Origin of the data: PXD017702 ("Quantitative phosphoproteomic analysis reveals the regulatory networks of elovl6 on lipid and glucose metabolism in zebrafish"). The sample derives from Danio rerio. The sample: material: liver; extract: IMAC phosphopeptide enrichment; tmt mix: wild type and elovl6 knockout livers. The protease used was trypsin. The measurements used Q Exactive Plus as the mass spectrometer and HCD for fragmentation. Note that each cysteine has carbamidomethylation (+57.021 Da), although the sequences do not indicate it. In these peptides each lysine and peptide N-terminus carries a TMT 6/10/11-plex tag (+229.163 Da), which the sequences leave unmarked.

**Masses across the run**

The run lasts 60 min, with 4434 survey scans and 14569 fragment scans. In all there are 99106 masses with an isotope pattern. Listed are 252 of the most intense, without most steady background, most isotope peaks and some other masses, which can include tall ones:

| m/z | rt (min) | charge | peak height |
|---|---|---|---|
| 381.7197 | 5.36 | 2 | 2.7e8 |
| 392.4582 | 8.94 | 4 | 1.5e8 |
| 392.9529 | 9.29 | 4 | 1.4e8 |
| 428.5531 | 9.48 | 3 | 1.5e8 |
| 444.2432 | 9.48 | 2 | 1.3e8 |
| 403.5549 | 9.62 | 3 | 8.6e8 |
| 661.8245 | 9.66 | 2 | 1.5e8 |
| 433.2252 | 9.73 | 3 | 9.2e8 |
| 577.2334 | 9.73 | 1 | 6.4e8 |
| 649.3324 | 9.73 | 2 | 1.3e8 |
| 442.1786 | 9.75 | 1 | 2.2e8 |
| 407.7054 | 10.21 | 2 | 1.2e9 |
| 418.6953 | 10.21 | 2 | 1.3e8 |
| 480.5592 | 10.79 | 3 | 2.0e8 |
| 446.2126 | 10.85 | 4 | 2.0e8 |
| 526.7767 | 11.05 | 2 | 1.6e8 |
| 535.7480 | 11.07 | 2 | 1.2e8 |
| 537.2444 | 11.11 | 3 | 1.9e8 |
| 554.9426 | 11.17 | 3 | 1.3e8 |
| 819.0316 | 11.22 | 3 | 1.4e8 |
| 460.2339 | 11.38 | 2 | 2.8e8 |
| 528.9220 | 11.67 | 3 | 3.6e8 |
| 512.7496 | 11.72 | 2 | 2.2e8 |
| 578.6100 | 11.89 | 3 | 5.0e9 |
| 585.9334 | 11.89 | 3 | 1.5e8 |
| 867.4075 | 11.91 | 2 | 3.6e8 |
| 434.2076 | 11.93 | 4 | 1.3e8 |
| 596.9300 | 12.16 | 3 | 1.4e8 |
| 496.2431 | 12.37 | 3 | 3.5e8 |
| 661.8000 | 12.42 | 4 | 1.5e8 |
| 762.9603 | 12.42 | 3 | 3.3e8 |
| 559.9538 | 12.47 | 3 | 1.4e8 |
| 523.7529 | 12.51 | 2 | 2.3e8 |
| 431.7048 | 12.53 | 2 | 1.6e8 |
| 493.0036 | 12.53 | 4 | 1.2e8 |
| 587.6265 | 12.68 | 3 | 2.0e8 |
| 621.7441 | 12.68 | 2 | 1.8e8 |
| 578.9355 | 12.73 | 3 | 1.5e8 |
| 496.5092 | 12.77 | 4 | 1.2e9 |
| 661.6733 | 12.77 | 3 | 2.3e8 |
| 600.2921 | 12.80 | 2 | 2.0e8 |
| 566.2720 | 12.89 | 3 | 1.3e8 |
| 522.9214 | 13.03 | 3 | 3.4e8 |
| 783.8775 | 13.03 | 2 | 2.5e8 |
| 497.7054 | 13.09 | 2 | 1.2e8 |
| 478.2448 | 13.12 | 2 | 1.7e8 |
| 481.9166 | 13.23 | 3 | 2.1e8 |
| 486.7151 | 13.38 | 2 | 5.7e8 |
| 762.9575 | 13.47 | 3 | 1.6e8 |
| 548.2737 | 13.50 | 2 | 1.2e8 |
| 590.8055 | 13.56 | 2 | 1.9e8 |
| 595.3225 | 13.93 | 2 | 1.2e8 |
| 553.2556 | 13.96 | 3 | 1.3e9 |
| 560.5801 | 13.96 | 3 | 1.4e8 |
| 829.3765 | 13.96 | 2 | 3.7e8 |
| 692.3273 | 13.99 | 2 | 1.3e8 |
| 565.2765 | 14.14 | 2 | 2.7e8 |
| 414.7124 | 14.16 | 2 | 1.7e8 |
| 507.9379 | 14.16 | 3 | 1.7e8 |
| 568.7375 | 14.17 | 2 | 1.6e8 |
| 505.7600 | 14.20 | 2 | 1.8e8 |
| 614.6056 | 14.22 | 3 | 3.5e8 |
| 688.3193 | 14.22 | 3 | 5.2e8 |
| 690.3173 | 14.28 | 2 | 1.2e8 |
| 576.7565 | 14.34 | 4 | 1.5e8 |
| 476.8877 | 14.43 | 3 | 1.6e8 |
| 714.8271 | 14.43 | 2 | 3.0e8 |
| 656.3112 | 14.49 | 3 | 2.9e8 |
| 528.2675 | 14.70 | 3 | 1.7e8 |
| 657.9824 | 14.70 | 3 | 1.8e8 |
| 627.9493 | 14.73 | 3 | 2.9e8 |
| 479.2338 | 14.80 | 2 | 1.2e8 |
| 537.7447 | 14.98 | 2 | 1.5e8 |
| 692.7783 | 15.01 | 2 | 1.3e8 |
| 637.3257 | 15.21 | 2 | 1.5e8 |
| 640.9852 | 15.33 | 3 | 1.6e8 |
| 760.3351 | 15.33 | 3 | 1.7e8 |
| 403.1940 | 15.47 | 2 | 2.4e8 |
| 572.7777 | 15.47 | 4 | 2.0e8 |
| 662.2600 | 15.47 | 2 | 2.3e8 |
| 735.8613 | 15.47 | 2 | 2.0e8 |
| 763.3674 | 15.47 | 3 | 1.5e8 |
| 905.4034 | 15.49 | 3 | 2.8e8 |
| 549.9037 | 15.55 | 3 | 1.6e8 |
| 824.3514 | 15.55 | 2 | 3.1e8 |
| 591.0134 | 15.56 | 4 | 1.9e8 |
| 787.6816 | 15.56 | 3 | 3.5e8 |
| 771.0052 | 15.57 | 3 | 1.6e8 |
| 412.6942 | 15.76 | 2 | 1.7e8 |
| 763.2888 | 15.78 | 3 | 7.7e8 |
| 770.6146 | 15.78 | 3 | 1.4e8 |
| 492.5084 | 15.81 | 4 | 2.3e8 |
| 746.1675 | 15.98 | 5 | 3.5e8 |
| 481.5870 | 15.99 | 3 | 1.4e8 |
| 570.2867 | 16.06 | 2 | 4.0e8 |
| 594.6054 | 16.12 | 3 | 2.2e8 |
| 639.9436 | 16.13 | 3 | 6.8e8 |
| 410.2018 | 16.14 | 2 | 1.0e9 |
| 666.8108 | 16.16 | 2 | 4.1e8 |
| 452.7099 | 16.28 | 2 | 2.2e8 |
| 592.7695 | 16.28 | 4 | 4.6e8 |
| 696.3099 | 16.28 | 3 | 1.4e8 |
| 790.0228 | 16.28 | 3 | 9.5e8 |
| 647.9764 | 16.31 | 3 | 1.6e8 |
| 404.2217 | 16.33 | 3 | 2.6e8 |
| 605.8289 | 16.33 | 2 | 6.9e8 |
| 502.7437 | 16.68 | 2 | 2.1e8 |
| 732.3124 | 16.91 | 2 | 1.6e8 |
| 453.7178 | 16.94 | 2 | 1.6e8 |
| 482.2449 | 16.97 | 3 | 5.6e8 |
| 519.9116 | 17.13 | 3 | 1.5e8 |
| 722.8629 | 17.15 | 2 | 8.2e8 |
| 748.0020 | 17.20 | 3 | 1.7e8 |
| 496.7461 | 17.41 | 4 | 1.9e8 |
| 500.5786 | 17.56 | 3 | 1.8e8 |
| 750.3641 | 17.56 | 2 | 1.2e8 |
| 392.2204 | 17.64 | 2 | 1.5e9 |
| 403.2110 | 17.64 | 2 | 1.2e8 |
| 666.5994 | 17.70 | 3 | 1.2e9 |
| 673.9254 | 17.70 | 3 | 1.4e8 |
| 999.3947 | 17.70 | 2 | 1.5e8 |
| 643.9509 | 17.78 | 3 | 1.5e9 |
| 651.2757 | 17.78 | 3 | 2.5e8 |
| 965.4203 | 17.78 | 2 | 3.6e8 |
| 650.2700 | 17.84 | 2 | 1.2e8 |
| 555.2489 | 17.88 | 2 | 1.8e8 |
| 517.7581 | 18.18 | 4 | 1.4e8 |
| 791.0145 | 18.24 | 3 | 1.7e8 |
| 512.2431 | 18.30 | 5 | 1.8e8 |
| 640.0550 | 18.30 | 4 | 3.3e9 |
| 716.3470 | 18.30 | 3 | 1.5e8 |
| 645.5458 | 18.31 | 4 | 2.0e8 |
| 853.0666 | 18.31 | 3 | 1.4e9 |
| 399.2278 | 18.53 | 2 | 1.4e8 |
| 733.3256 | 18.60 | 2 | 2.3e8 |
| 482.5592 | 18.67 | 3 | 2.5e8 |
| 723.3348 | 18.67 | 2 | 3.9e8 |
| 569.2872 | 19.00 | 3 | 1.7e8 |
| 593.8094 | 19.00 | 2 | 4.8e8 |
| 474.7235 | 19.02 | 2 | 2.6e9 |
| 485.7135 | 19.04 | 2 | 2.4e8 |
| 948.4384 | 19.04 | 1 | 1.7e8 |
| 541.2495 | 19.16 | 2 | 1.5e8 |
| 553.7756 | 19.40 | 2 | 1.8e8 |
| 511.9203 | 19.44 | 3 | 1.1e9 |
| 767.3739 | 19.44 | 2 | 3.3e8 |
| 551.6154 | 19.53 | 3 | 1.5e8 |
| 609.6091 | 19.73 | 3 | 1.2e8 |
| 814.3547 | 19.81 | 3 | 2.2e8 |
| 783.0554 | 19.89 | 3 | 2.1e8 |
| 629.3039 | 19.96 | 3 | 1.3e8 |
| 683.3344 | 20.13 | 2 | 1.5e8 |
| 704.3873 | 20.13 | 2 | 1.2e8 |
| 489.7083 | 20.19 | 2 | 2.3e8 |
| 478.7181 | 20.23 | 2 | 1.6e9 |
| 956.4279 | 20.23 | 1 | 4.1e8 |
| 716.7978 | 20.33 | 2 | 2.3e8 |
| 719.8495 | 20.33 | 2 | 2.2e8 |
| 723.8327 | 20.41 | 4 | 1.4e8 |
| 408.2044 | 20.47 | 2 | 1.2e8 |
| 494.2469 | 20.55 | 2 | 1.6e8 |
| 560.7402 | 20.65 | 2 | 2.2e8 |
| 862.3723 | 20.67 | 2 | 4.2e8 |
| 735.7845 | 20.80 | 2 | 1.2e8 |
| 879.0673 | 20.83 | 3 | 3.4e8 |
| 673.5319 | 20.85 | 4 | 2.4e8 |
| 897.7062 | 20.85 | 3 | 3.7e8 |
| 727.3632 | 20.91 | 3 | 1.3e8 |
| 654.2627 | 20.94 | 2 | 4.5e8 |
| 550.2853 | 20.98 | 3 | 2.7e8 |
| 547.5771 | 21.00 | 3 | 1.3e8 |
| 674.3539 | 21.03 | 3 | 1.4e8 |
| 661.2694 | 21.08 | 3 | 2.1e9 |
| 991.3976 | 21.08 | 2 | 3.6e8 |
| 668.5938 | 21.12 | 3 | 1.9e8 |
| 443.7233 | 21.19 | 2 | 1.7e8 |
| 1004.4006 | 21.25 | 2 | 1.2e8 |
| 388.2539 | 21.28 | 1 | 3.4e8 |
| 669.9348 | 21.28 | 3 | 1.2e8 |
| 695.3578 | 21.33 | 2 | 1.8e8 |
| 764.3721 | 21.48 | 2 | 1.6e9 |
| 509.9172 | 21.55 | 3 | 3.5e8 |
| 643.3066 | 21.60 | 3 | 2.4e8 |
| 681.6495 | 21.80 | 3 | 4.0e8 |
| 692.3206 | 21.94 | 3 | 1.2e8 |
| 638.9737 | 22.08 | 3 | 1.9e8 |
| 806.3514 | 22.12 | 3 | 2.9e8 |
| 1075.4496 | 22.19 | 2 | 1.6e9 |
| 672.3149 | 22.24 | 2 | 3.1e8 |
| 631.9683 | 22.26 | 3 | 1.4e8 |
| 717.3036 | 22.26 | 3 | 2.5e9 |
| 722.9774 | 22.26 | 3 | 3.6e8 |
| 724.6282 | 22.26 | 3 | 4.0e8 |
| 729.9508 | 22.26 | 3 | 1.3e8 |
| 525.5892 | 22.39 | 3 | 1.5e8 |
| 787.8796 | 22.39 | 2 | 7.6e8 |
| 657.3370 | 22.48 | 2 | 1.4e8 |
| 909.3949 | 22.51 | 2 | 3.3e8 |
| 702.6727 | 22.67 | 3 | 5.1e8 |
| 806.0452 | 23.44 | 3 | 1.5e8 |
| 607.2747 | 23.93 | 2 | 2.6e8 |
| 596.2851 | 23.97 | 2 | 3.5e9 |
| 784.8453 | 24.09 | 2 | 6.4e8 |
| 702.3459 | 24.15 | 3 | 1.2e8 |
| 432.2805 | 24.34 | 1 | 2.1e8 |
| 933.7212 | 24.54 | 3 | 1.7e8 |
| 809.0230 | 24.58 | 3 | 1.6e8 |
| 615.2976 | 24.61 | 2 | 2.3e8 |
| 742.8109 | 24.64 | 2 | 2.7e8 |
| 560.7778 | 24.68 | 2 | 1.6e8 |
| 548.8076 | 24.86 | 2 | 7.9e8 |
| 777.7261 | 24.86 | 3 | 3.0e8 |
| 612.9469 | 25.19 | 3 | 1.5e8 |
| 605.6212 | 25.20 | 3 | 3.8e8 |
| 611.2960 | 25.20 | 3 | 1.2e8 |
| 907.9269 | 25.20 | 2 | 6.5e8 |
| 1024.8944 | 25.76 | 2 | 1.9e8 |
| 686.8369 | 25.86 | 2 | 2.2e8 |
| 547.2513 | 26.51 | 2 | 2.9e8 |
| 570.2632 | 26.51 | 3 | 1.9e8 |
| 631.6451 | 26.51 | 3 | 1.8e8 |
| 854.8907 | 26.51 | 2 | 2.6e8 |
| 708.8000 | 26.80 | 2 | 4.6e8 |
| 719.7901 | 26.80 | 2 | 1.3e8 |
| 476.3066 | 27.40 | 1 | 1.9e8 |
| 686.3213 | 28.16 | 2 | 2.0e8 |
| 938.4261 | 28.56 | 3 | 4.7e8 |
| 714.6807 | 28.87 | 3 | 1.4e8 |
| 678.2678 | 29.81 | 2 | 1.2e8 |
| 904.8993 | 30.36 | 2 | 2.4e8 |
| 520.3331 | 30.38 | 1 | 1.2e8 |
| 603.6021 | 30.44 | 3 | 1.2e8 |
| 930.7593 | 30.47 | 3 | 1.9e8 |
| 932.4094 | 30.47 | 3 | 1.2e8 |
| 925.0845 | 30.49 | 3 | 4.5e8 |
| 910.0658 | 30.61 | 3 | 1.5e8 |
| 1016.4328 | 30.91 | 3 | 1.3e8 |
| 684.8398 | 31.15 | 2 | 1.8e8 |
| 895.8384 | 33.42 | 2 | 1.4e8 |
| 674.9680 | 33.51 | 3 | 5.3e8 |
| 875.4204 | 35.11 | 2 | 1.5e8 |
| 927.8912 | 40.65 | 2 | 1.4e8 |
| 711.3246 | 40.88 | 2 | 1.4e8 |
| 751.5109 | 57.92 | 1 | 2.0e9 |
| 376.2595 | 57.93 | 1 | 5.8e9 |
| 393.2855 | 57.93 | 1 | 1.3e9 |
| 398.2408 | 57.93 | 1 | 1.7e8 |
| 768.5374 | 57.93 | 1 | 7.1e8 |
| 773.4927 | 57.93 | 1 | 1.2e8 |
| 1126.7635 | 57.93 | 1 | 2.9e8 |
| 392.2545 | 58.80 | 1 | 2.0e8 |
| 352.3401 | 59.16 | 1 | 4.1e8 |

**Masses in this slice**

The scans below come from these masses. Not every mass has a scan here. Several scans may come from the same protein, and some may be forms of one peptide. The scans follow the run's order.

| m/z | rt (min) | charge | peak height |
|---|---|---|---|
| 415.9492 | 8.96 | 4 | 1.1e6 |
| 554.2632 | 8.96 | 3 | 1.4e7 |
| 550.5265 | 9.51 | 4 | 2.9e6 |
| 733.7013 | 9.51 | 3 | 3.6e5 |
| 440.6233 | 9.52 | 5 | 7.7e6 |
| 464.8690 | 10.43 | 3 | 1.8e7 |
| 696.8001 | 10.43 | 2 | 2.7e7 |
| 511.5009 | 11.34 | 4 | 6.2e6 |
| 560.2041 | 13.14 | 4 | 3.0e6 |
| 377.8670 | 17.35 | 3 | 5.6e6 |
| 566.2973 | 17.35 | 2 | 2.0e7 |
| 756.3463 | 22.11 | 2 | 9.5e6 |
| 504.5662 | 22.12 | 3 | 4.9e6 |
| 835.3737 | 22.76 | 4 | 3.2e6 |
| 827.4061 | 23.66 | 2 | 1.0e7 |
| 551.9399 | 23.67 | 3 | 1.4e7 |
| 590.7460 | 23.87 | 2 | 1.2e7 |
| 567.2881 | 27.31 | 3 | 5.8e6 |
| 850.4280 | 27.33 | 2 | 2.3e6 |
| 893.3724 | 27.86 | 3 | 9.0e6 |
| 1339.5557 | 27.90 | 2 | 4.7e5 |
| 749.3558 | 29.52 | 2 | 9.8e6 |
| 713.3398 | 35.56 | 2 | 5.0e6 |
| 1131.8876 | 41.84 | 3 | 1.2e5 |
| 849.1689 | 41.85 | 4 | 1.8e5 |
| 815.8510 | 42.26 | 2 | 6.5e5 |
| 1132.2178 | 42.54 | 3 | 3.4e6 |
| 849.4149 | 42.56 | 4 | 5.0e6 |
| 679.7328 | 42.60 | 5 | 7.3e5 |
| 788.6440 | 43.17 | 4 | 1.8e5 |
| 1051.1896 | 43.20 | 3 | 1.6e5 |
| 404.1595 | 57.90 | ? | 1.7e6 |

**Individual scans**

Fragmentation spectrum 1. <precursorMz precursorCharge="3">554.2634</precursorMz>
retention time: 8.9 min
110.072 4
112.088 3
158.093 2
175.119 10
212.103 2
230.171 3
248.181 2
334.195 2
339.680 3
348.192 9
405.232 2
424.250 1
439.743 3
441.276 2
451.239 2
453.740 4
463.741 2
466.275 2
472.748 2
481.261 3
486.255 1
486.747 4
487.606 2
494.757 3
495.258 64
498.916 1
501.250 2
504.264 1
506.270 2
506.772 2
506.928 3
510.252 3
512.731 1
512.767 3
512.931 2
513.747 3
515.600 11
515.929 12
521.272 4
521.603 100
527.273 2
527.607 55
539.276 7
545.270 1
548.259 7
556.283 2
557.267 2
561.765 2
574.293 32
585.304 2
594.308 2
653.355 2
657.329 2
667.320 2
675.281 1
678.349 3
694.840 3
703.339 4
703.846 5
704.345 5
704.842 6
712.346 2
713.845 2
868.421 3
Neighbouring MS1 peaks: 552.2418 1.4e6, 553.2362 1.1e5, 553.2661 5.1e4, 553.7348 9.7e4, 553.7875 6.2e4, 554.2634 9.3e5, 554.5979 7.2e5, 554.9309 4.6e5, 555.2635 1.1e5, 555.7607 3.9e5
Match: GHDRPNT[Phospho]PTSNR (99%)
Peaks accounted for:
- 175.119: y1
- 574.293: y5
- 424.250: b2
- 539.276: b3
- 348.192: b4^2+
- 453.740: b6^2+
- 158.093: y1-17
- 556.283: y5-18
- 557.267: y5-17
- 657.329: y6-98
- 868.421: y8-98
- 512.767: y9-98^2+
- 678.349: b4-17
- 339.680: b4-17^2+
- 495.258: b7-98^2+
- 594.308: b9-98^2+
- 694.840: b11-98^2+
- 521.603: parent-98^3+
- 548.259: parent-18^3+
- 212.103: int(PN)
- 110.072: imm. H
- 112.088: imm. R-17
- 230.171: cleaved tag

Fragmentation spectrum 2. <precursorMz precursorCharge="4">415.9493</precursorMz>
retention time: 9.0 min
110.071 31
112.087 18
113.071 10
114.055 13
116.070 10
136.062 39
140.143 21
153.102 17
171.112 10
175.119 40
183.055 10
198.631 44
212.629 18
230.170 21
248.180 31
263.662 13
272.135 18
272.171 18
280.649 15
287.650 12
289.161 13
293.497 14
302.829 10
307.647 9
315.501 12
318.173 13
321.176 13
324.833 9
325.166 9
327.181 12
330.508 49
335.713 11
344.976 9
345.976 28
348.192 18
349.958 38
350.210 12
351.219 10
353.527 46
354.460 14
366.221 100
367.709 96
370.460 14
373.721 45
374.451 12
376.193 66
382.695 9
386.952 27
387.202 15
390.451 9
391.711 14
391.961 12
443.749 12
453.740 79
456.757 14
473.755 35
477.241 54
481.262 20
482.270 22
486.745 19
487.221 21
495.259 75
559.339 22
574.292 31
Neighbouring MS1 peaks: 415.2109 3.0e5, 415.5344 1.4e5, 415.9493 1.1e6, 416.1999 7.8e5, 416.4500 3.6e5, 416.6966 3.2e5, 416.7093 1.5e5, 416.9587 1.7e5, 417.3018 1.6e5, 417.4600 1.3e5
The same neutral mass as scan 1, in a different charge state and at about the same time. The peaks in common include scan 1's b4^2+, b6^2+, y1 and y5.
Match: GHDRPNT[Phospho]PTSNR (99%)
Peaks accounted for:
- 175.119: y1
- 289.161: y2
- 376.193: y3
- 477.241: y4
- 574.292: y5
- 287.650: y5^2+
- 212.629: b2^2+
- 348.192: b4^2+
- 453.740: b6^2+
- 302.829: b6^3+
- 272.135: y2-17
- 495.259: b7-98^2+
- 110.071: imm. H
- 112.087: imm. R-17
- 230.170: cleaved tag

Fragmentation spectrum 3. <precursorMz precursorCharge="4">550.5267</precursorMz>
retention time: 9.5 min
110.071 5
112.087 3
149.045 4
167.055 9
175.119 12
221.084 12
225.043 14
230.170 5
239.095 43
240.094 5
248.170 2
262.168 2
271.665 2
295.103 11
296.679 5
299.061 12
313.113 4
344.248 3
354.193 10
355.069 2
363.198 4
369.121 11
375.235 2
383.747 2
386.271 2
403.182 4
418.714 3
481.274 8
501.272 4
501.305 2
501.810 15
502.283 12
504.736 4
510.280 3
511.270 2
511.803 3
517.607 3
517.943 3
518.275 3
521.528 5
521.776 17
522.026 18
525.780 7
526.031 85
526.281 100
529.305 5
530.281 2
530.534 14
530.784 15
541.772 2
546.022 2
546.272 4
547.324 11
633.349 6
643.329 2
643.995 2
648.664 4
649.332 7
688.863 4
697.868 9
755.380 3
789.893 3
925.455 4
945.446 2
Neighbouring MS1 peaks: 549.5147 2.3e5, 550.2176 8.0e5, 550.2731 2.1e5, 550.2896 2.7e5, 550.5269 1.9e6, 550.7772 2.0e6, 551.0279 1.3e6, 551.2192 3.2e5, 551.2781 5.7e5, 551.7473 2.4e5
Match: RHS[Phospho]DEGDAGAQPHKR (99%)
Peaks accounted for:
- 175.119: y1
- 383.747: y4^2+
- 511.803: y7^2+
- 547.324: y8^2+
- 633.349: y10^2+
- 697.868: y11^2+
- 755.380: y12^2+
- 386.271: b1
- 262.168: b2^2+
- 403.182: b4^2+
- 375.235: y4-17^2+
- 688.863: y11-18^2+
- 789.893: y13-98^2+
- 296.679: b3-98^2+
- 354.193: b4-98^2+
- 418.714: b5-98^2+
- 504.736: b7-98^2+
- 526.031: parent-98^4+
- 546.022: parent-18^4+
- 546.272: parent-17^4+
- 110.071: imm. H
- 112.087: imm. R-17
- 230.170: cleaved tag
- 526.281: parent-98^4+ M+1

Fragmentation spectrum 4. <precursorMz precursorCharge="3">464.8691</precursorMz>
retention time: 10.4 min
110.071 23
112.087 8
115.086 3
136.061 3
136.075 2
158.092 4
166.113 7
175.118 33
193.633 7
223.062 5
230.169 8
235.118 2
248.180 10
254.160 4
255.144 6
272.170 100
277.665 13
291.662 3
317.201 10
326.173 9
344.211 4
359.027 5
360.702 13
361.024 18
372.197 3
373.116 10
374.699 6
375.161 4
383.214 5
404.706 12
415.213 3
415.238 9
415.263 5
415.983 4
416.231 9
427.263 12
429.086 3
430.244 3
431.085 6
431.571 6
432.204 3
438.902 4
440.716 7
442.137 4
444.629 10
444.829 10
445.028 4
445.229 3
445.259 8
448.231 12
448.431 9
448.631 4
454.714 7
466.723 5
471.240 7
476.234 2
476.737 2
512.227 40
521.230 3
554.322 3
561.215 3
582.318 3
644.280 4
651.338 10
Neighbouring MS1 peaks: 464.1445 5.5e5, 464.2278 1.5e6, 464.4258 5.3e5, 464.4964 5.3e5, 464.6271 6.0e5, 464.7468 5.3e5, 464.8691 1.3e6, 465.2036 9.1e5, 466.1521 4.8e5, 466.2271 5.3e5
Match: NTHS[Phospho]PCDPR (99%)
Peaks accounted for:
- 175.118: y1
- 272.170: y2
- 644.280: y5
- 344.211: b1
- 445.259: b2
- 582.318: b3
- 291.662: b3^2+
- 375.161: b4^2+
- 561.215: b7^2+
- 158.092: y1-17
- 254.160: y2-18
- 255.144: y2-17
- 651.338: b4-98
- 326.173: b4-98^2+
- 374.699: b5-98^2+
- 454.714: b6-98^2+
- 512.227: b7-98^2+
- 554.322: a3
- 432.204: parent-98^3+
- 373.116: int(PCD)
- 110.071: imm. H
- 112.087: imm. R-17
- 230.169: cleaved tag

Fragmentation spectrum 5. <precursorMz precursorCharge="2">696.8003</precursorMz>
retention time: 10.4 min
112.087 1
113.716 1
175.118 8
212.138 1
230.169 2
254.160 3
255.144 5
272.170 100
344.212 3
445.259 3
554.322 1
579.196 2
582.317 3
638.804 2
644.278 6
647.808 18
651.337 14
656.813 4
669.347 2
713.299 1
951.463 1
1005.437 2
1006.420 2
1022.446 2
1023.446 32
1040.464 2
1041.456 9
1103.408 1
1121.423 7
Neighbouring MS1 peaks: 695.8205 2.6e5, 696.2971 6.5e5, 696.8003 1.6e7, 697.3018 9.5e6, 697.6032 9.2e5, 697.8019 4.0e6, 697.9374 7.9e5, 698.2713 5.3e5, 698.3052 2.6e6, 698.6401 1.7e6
The same neutral mass as scan 4, in a different charge state and at about the same time. The peaks in common include scan 4's b1, b2, b3, y1, y2 and y5.
Match: NTHS[Phospho]PCDPR (99%)
Peaks accounted for:
- 175.118: y1
- 272.170: y2
- 644.278: y5
- 344.212: b1
- 445.259: b2
- 582.317: b3
- 1121.423: b7
- 254.160: y2-18
- 255.144: y2-17
- 713.299: y6-98
- 651.337: b4-98
- 1023.446: b7-98
- 1103.408: b7-18
- 554.322: a3
- 647.808: parent-98^2+
- 112.087: imm. R-17
- 230.169: cleaved tag

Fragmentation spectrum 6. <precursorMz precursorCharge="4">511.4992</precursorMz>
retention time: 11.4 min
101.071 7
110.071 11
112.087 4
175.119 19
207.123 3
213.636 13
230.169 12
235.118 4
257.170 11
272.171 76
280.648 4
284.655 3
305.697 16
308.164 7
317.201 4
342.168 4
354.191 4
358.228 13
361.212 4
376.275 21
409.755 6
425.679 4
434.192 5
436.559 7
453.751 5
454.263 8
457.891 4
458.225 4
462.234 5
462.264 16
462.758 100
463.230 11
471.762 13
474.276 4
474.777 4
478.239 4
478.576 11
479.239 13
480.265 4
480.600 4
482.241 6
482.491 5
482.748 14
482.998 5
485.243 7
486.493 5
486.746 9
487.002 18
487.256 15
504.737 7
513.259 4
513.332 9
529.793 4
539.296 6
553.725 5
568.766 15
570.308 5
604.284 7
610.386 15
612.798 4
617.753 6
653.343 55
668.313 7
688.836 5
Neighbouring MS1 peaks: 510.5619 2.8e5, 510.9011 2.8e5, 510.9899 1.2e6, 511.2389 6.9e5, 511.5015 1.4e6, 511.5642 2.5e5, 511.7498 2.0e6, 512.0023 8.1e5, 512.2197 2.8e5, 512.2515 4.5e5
Match: RHS[Phospho]DEGDAGAQPHK (99%)
Peaks accounted for:
- 376.275: y1
- 513.332: y2
- 257.170: y2^2+
- 610.386: y3
- 305.697: y3^2+
- 553.725: b7^2+
- 617.753: b9^2+
- 361.212: y4-17^2+
- 354.191: b4-98^2+
- 504.737: b7-98^2+
- 568.766: b9-98^2+
- 604.284: b10-98^2+
- 668.313: b11-98^2+
- 487.002: parent-98^4+
- 101.071: imm. Q
- 110.071: imm. H
- 112.087: imm. R-17
- 230.169: cleaved tag
- 487.256: parent-98^4+ M+1

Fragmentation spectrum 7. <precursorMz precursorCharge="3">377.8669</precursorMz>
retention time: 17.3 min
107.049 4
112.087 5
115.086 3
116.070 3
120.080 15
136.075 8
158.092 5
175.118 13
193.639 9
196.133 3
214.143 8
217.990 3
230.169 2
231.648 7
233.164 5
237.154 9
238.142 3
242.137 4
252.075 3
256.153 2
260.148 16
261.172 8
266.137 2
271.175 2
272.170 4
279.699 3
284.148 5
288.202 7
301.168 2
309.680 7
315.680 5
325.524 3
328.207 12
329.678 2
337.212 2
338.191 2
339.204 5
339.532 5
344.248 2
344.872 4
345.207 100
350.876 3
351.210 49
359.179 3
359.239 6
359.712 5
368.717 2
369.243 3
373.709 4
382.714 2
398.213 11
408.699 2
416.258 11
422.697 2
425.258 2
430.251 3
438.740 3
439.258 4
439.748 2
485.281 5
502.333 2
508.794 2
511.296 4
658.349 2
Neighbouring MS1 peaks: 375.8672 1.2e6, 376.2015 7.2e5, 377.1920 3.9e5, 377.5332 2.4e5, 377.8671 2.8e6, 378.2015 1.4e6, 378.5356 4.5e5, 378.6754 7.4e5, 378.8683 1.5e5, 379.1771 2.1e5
Match: RYS[Phospho]GALR (99%)
Peaks accounted for:
- 175.118: y1
- 288.202: y2
- 359.239: y3
- 416.258: y4
- 193.639: b1^2+
- 422.697: b5^2+
- 158.092: y1-17
- 271.175: y2-17
- 485.281: y5-98
- 309.680: b3-98^2+
- 338.191: b4-98^2+
- 373.709: b5-98^2+
- 430.251: b6-98^2+
- 345.207: parent-98^3+
- 112.087: imm. R-17
- 136.075: imm. Y
- 230.169: cleaved tag

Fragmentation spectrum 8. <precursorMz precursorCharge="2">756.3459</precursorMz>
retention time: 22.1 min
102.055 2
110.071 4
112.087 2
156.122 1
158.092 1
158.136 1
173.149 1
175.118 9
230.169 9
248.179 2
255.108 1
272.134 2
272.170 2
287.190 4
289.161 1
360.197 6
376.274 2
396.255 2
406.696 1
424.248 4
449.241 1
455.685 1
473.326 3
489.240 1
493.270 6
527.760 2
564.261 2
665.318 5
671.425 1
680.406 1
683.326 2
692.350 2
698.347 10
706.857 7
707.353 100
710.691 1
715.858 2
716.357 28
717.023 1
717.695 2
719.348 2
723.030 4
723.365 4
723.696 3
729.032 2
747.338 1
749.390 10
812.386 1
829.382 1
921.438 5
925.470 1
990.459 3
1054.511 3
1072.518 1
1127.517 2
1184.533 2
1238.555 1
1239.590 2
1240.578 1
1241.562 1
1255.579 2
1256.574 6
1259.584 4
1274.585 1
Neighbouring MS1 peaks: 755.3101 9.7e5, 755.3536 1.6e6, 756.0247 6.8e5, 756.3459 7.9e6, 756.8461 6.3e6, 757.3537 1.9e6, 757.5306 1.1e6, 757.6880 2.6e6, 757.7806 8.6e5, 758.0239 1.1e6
Match: GHS[Phospho]GDFLEANR (99%)
Peaks accounted for:
- 175.118: y1
- 289.161: y2
- 360.197: y3
- 489.240: y4
- 749.390: y6
- 921.438: y8
- 287.190: b1
- 424.248: b2
- 455.685: b6^2+
- 158.092: y1-17
- 272.134: y2-17
- 990.459: y9-98
- 1127.517: y10-98
- 564.261: y10-98^2+
- 493.270: b3-98
- 665.318: b5-98
- 812.386: b6-98
- 406.696: b6-98^2+
- 925.470: b7-98
- 1054.511: b8-98
- 527.760: b8-98^2+
- 1239.590: b10-98
- 396.255: a2
- 707.353: parent-98^2+
- 747.338: parent-18^2+
- 102.055: imm. E
- 110.071: imm. H
- 112.087: imm. R-17
- 230.169: cleaved tag

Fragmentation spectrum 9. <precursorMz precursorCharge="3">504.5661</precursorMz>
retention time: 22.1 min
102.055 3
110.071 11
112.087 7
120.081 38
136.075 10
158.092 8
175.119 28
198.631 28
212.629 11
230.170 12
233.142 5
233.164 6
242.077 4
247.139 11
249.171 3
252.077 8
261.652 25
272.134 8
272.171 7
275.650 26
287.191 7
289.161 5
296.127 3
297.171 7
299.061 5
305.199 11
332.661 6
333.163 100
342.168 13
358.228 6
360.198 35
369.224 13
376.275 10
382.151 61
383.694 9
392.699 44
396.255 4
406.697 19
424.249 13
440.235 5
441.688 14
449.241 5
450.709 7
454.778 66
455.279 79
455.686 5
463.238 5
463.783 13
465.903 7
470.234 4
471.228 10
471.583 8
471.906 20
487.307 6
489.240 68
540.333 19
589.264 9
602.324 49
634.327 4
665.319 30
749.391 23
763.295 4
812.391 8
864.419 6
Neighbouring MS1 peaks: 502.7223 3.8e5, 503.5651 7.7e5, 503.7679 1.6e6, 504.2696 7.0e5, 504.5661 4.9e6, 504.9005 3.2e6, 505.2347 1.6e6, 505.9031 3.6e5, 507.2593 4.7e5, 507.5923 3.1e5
Same neutral mass as scan 8, in a different charge state and at about the same time. Recurring here: scan 8's b1, b2, b6^2+, y1, y2, y3, y4 and y6.
Match: GHS[Phospho]GDFLEANR (99%)
Peaks accounted for:
- 175.119: y1
- 289.161: y2
- 360.198: y3
- 489.240: y4
- 602.324: y5
- 749.391: y6
- 864.419: y7
- 287.191: b1
- 424.249: b2
- 212.629: b2^2+
- 296.127: b3^2+
- 763.295: b5
- 382.151: b5^2+
- 455.686: b6^2+
- 158.092: y1-17
- 272.134: y2-17
- 471.228: y4-18
- 247.139: b3-98^2+
- 275.650: b4-98^2+
- 665.319: b5-98
- 333.163: b5-98^2+
- 812.391: b6-98
- 406.697: b6-98^2+
- 463.238: b7-98^2+
- 396.255: a2
- 471.906: parent-98^3+
- 102.055: imm. E
- 110.071: imm. H
- 112.087: imm. R-17
- 120.081: imm. F
- 230.170: cleaved tag

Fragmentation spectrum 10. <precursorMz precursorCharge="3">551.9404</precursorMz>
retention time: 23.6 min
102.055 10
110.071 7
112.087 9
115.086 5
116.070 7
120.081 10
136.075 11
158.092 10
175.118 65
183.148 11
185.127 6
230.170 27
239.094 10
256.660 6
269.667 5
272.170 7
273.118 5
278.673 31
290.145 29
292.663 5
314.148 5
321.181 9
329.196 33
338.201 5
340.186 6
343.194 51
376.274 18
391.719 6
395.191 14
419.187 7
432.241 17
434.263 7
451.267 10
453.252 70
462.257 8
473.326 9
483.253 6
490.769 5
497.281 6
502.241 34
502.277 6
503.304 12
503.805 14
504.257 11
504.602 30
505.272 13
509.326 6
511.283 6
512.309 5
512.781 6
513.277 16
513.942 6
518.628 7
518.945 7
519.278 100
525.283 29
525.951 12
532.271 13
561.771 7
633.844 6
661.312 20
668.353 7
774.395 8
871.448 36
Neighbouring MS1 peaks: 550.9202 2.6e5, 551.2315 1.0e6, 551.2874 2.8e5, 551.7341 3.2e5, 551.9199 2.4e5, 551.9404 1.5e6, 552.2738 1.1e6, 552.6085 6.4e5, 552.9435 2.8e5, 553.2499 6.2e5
Match: RTS[Phospho]EPIEIEDR (85%); else RT[Phospho]SEPIEIEDR (10%)
Peaks accounted for (top candidate):
- 175.118: y1
- 290.145: y2
- 419.187: y3
- 532.271: y4
- 661.312: y5
- 774.395: y6
- 871.448: y7
- 561.771: b7^2+
- 158.092: y1-17
- 273.118: y2-17
- 278.673: b3-98^2+
- 343.194: b4-98^2+
- 391.719: b5-98^2+
- 512.781: b7-98^2+
- 633.844: b9-98^2+
- 519.278: parent-98^3+
- 340.186: int(EPI)
- 102.055: imm. E
- 112.087: imm. R-17
- 230.170: cleaved tag

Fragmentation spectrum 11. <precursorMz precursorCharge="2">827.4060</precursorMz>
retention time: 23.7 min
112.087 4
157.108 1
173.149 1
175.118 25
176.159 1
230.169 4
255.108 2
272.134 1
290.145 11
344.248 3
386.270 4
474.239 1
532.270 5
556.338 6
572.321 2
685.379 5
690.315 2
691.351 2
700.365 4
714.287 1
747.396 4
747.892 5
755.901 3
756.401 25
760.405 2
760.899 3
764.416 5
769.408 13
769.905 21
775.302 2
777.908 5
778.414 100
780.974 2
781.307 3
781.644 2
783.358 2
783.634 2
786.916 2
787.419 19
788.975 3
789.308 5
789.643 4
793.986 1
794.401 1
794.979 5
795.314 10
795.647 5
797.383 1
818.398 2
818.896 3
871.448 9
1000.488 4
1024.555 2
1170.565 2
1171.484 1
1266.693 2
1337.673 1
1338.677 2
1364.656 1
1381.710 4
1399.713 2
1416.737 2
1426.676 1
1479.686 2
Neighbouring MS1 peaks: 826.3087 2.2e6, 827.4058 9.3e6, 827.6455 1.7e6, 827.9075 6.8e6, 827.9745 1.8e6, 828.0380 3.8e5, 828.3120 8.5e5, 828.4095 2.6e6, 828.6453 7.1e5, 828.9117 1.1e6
Same neutral mass as scan 10, in a different charge state and at about the same time. Recurring here: scan 10's y1, y2, y4 and y7.
Match: RTS[Phospho]EPIEIEDR (65%); else RT[Phospho]SEPIEIEDR (30%)
Peaks accounted for (top candidate):
- 175.118: y1
- 290.145: y2
- 532.270: y4
- 871.448: y7
- 1000.488: y8
- 386.270: b1
- 783.358: b4
- 1364.656: b9
- 1479.686: b10
- 157.108: y1-18
- 272.134: y2-18
- 1170.565: y10-98
- 556.338: b3-98
- 685.379: b4-98
- 1024.555: b7-98
- 1266.693: b9-98
- 1381.710: b10-98
- 778.414: parent-98^2+
- 818.398: parent-18^2+
- 818.896: parent-17^2+
- 112.087: imm. R-17
- 230.169: cleaved tag

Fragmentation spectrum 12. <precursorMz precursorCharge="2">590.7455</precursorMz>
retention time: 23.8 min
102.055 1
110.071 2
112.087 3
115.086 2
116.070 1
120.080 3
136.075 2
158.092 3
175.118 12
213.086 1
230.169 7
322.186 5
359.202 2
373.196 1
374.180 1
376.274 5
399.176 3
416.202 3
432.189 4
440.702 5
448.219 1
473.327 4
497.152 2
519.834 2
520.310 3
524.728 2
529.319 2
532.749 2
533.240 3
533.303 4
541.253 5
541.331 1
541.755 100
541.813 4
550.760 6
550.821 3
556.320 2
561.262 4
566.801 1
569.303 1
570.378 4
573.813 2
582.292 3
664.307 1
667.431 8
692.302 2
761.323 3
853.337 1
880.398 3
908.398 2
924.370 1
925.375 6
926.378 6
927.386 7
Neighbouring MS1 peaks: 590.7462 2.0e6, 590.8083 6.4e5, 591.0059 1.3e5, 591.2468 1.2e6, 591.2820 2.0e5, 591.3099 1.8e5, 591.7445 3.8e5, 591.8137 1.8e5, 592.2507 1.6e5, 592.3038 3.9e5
Match: GCNMS[Phospho]FR (98%)
Peaks accounted for:
- 175.118: y1
- 322.186: y2
- 561.262: b3
- 692.302: b4
- 158.092: y1-17
- 761.323: b5-98
- 908.398: b6-98
- 664.307: a4
- 541.755: parent-98^2+
- 112.087: imm. R-17
- 120.080: imm. F
- 230.169: cleaved tag

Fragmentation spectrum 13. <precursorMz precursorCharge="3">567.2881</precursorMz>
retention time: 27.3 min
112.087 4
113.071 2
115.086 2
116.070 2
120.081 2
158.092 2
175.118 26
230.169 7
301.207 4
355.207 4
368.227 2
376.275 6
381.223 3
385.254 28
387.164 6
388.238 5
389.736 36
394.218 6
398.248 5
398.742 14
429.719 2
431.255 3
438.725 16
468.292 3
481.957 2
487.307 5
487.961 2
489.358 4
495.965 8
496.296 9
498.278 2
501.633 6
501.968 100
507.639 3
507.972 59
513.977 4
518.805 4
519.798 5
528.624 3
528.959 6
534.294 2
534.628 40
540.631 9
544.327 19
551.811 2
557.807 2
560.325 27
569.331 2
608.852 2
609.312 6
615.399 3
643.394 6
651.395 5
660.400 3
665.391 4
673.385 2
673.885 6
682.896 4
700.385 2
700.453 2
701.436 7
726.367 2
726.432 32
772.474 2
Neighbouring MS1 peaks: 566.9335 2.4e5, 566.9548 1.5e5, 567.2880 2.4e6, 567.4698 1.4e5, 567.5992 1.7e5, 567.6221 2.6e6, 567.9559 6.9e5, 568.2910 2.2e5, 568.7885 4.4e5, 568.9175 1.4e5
Match: ASVGVT[Phospho]PGRT[Phospho]PLR (99%)
Peaks accounted for:
- 175.118: y1
- 385.254: y3
- 438.725: y7^2+
- 301.207: b1
- 388.238: b2
- 487.307: b3
- 544.327: b4
- 643.394: b5
- 158.092: y1-17
- 368.227: y3-17
- 468.292: y4-98
- 389.736: y7-98^2+
- 429.719: y7-18^2+
- 726.432: b6-98
- 518.805: b9-98^2+
- 609.312: b10-98^2+
- 615.399: a5
- 534.628: parent-98^3+
- 112.087: imm. R-17
- 230.169: cleaved tag

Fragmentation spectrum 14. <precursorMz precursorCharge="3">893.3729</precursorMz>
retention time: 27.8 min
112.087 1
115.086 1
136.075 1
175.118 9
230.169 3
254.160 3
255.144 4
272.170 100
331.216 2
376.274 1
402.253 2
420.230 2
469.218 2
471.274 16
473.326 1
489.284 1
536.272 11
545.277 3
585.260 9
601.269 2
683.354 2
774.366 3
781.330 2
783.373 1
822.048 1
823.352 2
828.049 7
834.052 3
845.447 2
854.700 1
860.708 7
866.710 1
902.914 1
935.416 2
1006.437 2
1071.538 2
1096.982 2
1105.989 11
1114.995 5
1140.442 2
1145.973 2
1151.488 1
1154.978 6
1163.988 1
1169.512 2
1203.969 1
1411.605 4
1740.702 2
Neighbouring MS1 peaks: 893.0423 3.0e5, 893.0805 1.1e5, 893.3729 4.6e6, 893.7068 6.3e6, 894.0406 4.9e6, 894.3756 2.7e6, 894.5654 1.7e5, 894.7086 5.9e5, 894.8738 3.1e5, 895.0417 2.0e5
Match: TAS[Phospho]PDRYS[Phospho]PYTDEQYQDPR (98%)
Peaks accounted for:
- 175.118: y1
- 272.170: y2
- 935.416: y7
- 1151.488: y9
- 1411.605: y11
- 331.216: b1
- 402.253: b2
- 781.330: b5
- 469.218: b6^2+
- 1203.969: b17^2+
- 254.160: y2-18
- 255.144: y2-17
- 1006.437: y16-98^2+
- 471.274: b3-98
- 683.354: b5-98
- 420.230: b6-98^2+
- 1169.512: b8-98
- 585.260: b8-98^2+
- 823.352: b12-98^2+
- 1154.978: b17-98^2+
- 860.708: parent-98^3+
- 112.087: imm. R-17
- 136.075: imm. Y
- 230.169: cleaved tag

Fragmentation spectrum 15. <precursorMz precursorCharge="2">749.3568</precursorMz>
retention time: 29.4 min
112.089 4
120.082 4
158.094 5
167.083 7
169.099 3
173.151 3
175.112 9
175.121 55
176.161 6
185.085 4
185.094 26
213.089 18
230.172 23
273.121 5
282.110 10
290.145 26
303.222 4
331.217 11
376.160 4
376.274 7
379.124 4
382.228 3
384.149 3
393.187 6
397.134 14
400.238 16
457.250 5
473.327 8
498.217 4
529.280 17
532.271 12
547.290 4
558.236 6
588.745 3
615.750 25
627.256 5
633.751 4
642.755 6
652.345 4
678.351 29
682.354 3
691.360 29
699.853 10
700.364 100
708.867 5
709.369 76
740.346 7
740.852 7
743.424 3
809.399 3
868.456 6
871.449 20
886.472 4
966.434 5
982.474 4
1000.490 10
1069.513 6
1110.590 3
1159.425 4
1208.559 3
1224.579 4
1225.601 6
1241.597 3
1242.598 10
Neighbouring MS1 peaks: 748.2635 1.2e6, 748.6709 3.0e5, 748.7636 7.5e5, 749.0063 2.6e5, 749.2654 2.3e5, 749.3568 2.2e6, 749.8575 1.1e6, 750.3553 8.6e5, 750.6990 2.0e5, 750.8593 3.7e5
Relative to scan 10, this peptide measures about 156.10 Da lighter. The peaks in common include scan 10's y1, y2, y4 and y7.
Match: TS[Phospho]EPIEIEDR (99%)
Peaks accounted for:
- 175.121: y1
- 290.145: y2
- 532.271: y4
- 871.449: y7
- 1000.490: y8
- 331.217: b1
- 498.217: b2
- 627.256: b3
- 966.434: b6
- 1208.559: b8
- 158.094: y1-17
- 273.121: y2-17
- 982.474: y8-18
- 1069.513: y9-98
- 400.238: b2-98
- 529.280: b3-98
- 868.456: b6-98
- 1110.590: b8-98
- 1225.601: b9-98
- 303.222: a1
- 700.364: parent-98^2+
- 740.346: parent-18^2+
- 740.852: parent-18^2+ M+1

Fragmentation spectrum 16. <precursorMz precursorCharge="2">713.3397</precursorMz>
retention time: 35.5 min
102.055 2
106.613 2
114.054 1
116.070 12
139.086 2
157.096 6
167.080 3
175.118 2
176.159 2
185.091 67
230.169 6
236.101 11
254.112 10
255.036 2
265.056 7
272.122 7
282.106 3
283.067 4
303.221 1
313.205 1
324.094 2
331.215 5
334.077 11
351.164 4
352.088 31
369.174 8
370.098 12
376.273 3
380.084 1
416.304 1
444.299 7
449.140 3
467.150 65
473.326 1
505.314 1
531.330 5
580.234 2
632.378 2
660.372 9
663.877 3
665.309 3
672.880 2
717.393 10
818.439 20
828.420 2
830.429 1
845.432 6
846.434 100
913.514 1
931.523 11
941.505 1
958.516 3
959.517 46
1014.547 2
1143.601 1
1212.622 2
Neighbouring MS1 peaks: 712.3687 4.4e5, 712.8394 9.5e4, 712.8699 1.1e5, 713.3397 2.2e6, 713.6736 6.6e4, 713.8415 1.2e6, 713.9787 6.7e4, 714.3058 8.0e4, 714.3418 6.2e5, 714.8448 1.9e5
Match: TLSEGEIPSS[Phospho]P (99%)
Peaks accounted for:
- 116.070: y1
- 283.067: y2
- 370.098: y3
- 467.150: y4
- 580.234: y5
- 331.215: b1
- 444.299: b2
- 531.330: b3
- 660.372: b4
- 717.393: b5
- 846.434: b6
- 959.517: b7
- 1143.601: b9
- 185.091: y2-98
- 265.056: y2-18
- 272.122: y3-98
- 352.088: y3-18
- 369.174: y4-98
- 449.140: y4-18
- 828.420: b6-18
- 941.505: b7-18
- 1212.622: b10-98
- 303.221: a1
- 416.304: a2
- 632.378: a4
- 818.439: a6
- 931.523: a7
- 255.036: int(SS[Phospho])
- 102.055: imm. E
- 230.169: cleaved tag

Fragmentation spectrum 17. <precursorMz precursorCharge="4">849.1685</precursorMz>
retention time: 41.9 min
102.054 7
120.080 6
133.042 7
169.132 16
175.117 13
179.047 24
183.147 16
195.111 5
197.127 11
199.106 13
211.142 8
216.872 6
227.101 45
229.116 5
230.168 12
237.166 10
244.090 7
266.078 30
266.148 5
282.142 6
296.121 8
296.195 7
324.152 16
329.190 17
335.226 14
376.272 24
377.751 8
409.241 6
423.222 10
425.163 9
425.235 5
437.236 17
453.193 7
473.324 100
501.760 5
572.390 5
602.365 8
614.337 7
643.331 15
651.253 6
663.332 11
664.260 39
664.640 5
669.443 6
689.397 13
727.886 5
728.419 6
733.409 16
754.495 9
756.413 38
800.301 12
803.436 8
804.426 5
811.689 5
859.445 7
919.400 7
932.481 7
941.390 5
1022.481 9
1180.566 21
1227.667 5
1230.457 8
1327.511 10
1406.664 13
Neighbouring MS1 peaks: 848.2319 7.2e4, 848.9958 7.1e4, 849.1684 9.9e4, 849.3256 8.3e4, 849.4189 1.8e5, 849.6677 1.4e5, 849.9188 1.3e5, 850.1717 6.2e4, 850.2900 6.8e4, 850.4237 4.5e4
Match: QNGNLPES[Phospho]EPEPEPIPEPVVENSEPK (90%)
Peaks accounted for:
- 376.272: y1
- 473.324: y2
- 237.166: y2^2+
- 602.365: y3
- 689.397: y4
- 803.436: y5
- 932.481: y6
- 1227.667: y9
- 614.337: y9^2+
- 643.331: b4
- 756.413: b5
- 1180.566: b9-98
- 1406.664: b11-98
- 728.419: a5
- 296.195: int(PVV)
- 324.152: int(PEP)
- 423.222: int(PEPV)
- 425.235: int(EPVV)
- 437.236: int(PEPI)
- 453.193: int(EPEP)
- 663.332: int(PEPEPI)
- 102.054: imm. E
- 230.168: cleaved tag

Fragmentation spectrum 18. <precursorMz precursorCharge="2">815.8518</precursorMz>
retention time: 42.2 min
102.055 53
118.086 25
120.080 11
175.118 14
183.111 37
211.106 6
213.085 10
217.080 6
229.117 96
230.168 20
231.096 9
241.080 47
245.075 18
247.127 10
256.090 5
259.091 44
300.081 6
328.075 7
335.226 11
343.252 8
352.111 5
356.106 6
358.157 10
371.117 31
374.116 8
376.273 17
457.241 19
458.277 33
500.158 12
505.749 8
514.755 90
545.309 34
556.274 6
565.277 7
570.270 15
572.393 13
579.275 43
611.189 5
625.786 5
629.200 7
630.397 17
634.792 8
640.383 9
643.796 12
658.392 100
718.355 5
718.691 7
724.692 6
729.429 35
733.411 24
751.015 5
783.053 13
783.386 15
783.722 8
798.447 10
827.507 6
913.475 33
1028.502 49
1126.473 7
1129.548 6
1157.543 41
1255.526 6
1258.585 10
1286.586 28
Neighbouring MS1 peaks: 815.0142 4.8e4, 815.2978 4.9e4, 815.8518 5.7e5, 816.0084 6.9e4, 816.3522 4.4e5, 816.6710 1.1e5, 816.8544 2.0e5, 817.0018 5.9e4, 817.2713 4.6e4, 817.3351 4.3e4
Match: LDSLAS[Phospho]DDEEEV (99%)
Peaks accounted for:
- 118.086: y1
- 247.127: y2
- 343.252: b1
- 458.277: b2
- 545.309: b3
- 658.392: b4
- 729.429: b5
- 1126.473: b8
- 1255.526: b9
- 229.117: y2-18
- 358.157: y3-18
- 640.383: b4-18
- 798.447: b6-98
- 913.475: b7-98
- 1028.502: b8-98
- 1157.543: b9-98
- 1286.586: b10-98
- 630.397: a4
- 217.080: int(DE-28)
- 231.096: int(EE-28)
- 241.080: int(EE-18)
- 245.075: int(DE)
- 259.091: int(EE)
- 356.106: int(DEE-18)
- 374.116: int(DEE)
- 102.055: imm. E
- 230.168: cleaved tag

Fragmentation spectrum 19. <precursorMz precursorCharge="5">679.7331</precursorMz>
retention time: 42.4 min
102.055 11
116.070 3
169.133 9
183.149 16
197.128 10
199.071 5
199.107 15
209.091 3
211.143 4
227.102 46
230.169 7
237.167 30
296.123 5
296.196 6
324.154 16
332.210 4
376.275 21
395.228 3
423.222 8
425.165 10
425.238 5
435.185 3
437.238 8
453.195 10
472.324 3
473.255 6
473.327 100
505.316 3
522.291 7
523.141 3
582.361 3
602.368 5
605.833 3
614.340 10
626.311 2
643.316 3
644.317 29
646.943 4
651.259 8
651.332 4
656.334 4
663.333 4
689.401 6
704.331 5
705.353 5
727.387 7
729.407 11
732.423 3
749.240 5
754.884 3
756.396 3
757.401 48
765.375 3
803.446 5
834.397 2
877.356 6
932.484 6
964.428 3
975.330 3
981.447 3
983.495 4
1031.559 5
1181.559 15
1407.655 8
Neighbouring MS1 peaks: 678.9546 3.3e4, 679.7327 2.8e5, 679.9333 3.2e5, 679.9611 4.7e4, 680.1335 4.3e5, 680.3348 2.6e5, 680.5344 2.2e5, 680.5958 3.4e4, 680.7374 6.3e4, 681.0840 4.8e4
Relative to scan 17, the neutral mass is about 0.98 Da heavier. Shared peaks include that scan's y1, y2, y2^2+, y3, y4, y5, y6 and y9^2+. Moved by the same mass: scan 17's b4 to 644.317, b5 to 757.401.
Match: QN[Deamidated]GNLPES[Phospho]EPEPEPIPEPVVENSEPK (85%); else something unlisted (15%)
Peaks accounted for:
- 376.275: y1
- 473.327: y2
- 237.167: y2^2+
- 602.368: y3
- 689.401: y4
- 803.446: y5
- 932.484: y6
- 1031.559: y7
- 614.340: y9^2+
- 727.387: y11^2+
- 473.255: b2
- 644.317: b4
- 757.401: b5
- 983.495: b7
- 605.833: y9-17^2+
- 626.311: b4-18
- 1181.559: b9-98
- 1407.655: b11-98
- 729.407: a5
- 169.133: int(PV-28)
- 183.149: int(LP-28)
- 197.128: int(PV)
- 199.107: int(PE-28)
- 209.091: int(PE-18)
- 211.143: int(LP)
- 227.102: int(PE)
- 296.196: int(PVV)
- 324.154: int(PEP)
- 423.222: int(PEPV)
- 425.238: int(EPVV)
- 437.238: int(PEPI)
- 453.195: int(EPEP)
- 522.291: int(PEPVV)
- 523.141: int(PES[Phospho]E)
- 651.332: int(PEPVVE)
- 663.333: int(PEPEPI)
- 749.240: int(PES[Phospho]EPE)
- 102.055: imm. E
- 230.169: cleaved tag

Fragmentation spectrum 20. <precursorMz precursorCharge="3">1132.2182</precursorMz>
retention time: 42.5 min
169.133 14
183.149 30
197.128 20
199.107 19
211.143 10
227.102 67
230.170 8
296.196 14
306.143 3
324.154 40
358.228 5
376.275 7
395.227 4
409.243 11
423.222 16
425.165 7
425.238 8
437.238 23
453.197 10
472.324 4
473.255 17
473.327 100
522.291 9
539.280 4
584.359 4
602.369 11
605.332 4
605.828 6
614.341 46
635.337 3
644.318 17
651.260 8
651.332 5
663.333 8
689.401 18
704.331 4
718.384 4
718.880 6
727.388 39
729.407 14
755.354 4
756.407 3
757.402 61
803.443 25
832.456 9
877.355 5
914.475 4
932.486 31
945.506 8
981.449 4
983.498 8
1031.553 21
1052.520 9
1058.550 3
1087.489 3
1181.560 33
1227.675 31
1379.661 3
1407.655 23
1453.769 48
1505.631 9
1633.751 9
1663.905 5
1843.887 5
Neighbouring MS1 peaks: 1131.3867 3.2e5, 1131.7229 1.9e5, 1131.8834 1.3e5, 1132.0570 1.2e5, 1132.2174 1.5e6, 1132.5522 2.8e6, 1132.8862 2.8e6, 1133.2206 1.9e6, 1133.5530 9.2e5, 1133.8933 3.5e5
The same neutral mass as scan 19, in a different charge state and at about the same time. Shared peaks include that scan's y2, y3, y4, y5, y6, y7, y9^2+ and y11^2+.
Match: QN[Deamidated]GNLPES[Phospho]EPEPEPIPEPVVENSEPK (90%)
Peaks accounted for:
- 376.275: y1
- 473.327: y2
- 602.369: y3
- 689.401: y4
- 803.443: y5
- 932.486: y6
- 1031.553: y7
- 1227.675: y9
- 614.341: y9^2+
- 1453.769: y11
- 727.388: y11^2+
- 1663.905: y13
- 832.456: y13^2+
- 945.506: y15^2+
- 1058.550: y17^2+
- 358.228: b1
- 473.255: b2
- 644.318: b4
- 757.402: b5
- 983.498: b7
- 1505.631: b11
- 584.359: y3-18
- 914.475: y6-18
- 605.332: y9-18^2+
- 605.828: y9-17^2+
- 718.384: y11-18^2+
- 718.880: y11-17^2+
- 1052.520: b8-98
- 1181.560: b9-98
- 1407.655: b11-98
- 1633.751: b13-98
- 1843.887: b15-98
- 729.407: a5
- 169.133: int(PV-28)
- 183.149: int(LP-28)
- 197.128: int(PV)
- 199.107: int(PE-28)
- 211.143: int(LP)
- 227.102: int(PE)
- 296.196: int(PVV)
- 306.143: int(PEP-18)
- 324.154: int(PEP)
- 423.222: int(PEPV)
- 425.238: int(EPVV)
- 437.238: int(PEPI)
- 453.197: int(EPEP)
- 522.291: int(PEPVV)
- 539.280: int(PVVEN)
- 651.332: int(PEPVVE)
- 663.333: int(PEPEPI)
- 230.170: cleaved tag

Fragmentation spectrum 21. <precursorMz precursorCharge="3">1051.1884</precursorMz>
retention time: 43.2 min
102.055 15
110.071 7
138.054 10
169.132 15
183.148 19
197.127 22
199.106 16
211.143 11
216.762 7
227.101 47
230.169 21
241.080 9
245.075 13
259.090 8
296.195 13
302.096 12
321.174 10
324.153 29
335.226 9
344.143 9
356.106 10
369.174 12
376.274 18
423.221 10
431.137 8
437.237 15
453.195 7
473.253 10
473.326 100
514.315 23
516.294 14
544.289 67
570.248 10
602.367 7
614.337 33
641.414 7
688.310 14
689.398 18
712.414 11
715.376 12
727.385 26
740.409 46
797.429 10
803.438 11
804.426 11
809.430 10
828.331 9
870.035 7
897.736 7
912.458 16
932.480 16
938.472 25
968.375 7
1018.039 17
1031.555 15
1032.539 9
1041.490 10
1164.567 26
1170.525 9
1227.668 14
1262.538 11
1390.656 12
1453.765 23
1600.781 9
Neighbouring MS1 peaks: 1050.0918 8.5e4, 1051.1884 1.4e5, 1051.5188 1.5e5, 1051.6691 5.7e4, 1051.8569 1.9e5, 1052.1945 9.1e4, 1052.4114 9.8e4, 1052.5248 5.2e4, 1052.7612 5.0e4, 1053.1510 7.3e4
Compared with scan 17, this peptide measures about 242.10 Da lighter. Shared peaks include that scan's y1, y2, y3, y4, y5, y6, y9 and y9^2+. Shifted by that mass: scan 17's b5 to 514.315 (b3 here).
Match: GNLPES[Phospho]EPEPEPIPEPVVENSEPK (99%)
Peaks accounted for:
- 376.274: y1
- 473.326: y2
- 602.367: y3
- 689.398: y4
- 803.438: y5
- 932.480: y6
- 1031.555: y7
- 1227.668: y9
- 614.337: y9^2+
- 1453.765: y11
- 727.385: y11^2+
- 514.315: b3
- 740.409: b5
- 1262.538: b9
- 809.430: b6-98
- 938.472: b7-98
- 1164.567: b9-98
- 1390.656: b11-98
- 1600.781: b13-98
- 712.414: a5
- 169.132: int(PV-28)
- 183.148: int(LP-28)
- 197.127: int(PV)
- 199.106: int(PE-28)
- 211.143: int(LP)
- 227.101: int(PE)
- 296.195: int(PVV)
- 324.153: int(PEP)
- 423.221: int(PEPV)
- 437.237: int(PEPI)
- 453.195: int(EPEP)
- 102.055: imm. E
- 230.169: cleaved tag

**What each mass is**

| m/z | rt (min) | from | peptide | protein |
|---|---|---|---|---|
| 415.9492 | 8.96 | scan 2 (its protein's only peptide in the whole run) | GHDRPNT[Phospho]PTSNR | nfx1 (rests on one peptide) |
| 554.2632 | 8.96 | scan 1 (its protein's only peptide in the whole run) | GHDRPNT[Phospho]PTSNR | nfx1 (rests on one peptide) |
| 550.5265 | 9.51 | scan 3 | RHS[Phospho]DEGDAGAQPHKR | ncbp1 |
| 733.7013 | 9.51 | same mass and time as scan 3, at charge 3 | RHS[Phospho]DEGDAGAQPHKR | ncbp1 |
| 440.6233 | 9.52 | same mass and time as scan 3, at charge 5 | RHS[Phospho]DEGDAGAQPHKR | ncbp1 |
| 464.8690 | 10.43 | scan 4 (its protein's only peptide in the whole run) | NTHS[Phospho]PCDPR | tmco4 (rests on one peptide) |
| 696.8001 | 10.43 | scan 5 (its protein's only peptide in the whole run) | NTHS[Phospho]PCDPR | tmco4 (rests on one peptide) |
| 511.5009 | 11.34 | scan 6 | RHS[Phospho]DEGDAGAQPHK | ncbp1 |
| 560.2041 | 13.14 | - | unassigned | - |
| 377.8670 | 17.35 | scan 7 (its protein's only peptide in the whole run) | RYS[Phospho]GALR | usp14 (rests on one peptide) |
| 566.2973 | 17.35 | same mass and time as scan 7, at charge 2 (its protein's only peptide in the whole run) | RYS[Phospho]GALR | usp14 (rests on one peptide) |
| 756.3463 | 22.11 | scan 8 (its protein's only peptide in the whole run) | GHS[Phospho]GDFLEANR | erbb3a (rests on one peptide) |
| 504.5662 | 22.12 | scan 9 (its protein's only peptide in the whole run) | GHS[Phospho]GDFLEANR | erbb3a (rests on one peptide) |
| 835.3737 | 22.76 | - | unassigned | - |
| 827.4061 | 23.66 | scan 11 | RTS[Phospho]EPIEIEDR (site uncertain) | ncbp1 |
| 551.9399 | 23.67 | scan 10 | RTS[Phospho]EPIEIEDR (site uncertain) | ncbp1 |
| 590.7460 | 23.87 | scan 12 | GCNMS[Phospho]FR | pard3ba |
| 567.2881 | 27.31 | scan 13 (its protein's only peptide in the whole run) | ASVGVT[Phospho]PGRT[Phospho]PLR | cdc5l (rests on one peptide) |
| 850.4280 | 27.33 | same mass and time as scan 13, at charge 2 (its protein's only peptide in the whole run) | ASVGVT[Phospho]PGRT[Phospho]PLR | cdc5l (rests on one peptide) |
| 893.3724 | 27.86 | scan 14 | TAS[Phospho]PDRYS[Phospho]PYTDEQYQDPR | pard3ba |
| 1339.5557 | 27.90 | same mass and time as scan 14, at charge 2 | TAS[Phospho]PDRYS[Phospho]PYTDEQYQDPR | pard3ba |
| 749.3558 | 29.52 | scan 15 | TS[Phospho]EPIEIEDR | ncbp1 |
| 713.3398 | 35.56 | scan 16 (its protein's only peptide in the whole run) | TLSEGEIPSS[Phospho]P | cyb561 (rests on one peptide) |
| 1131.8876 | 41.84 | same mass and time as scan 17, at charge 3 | QNGNLPES[Phospho]EPEPEPIPEPVVENSEPK | rrbp1b |
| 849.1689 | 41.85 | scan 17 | QNGNLPES[Phospho]EPEPEPIPEPVVENSEPK | rrbp1b |
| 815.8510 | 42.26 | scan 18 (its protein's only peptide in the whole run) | LDSLAS[Phospho]DDEEEV | tbc1d2 (rests on one peptide) |
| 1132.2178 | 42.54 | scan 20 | QN[Deamidated]GNLPES[Phospho]EPEPEPIPEPVVENSEPK | rrbp1b |
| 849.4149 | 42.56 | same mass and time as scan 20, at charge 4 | QN[Deamidated]GNLPES[Phospho]EPEPEPIPEPVVENSEPK | rrbp1b |
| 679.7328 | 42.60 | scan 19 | QN[Deamidated]GNLPES[Phospho]EPEPEPIPEPVVENSEPK | rrbp1b |
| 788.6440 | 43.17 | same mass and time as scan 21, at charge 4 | GNLPES[Phospho]EPEPEPIPEPVVENSEPK | rrbp1b |
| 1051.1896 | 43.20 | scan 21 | GNLPES[Phospho]EPEPEPIPEPVVENSEPK | rrbp1b |
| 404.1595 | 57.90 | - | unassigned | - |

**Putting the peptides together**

- Scans 3, 6, 10, 11 and 15: 4 peptides of Nuclear cap-binding protein subunit 1 isoform X1 (ncbp1, A0AC58H8Y9). These scans cover residues 5-19 and 21-31 of its 797 residues.
- Scans 12 and 14: 2 peptides of Par-3 family cell polarity regulator beta a isoform X1 (pard3ba, A0A8M6YYR6). These scans cover residues 806-812 and 1172-1190 of its 1199 residues.
- Scans 17, 19, 20 and 21: 2 peptides of Ribosome-binding protein 1b (rrbp1b, Q1LXR3). These scans cover residues 77-102 of its 978 residues.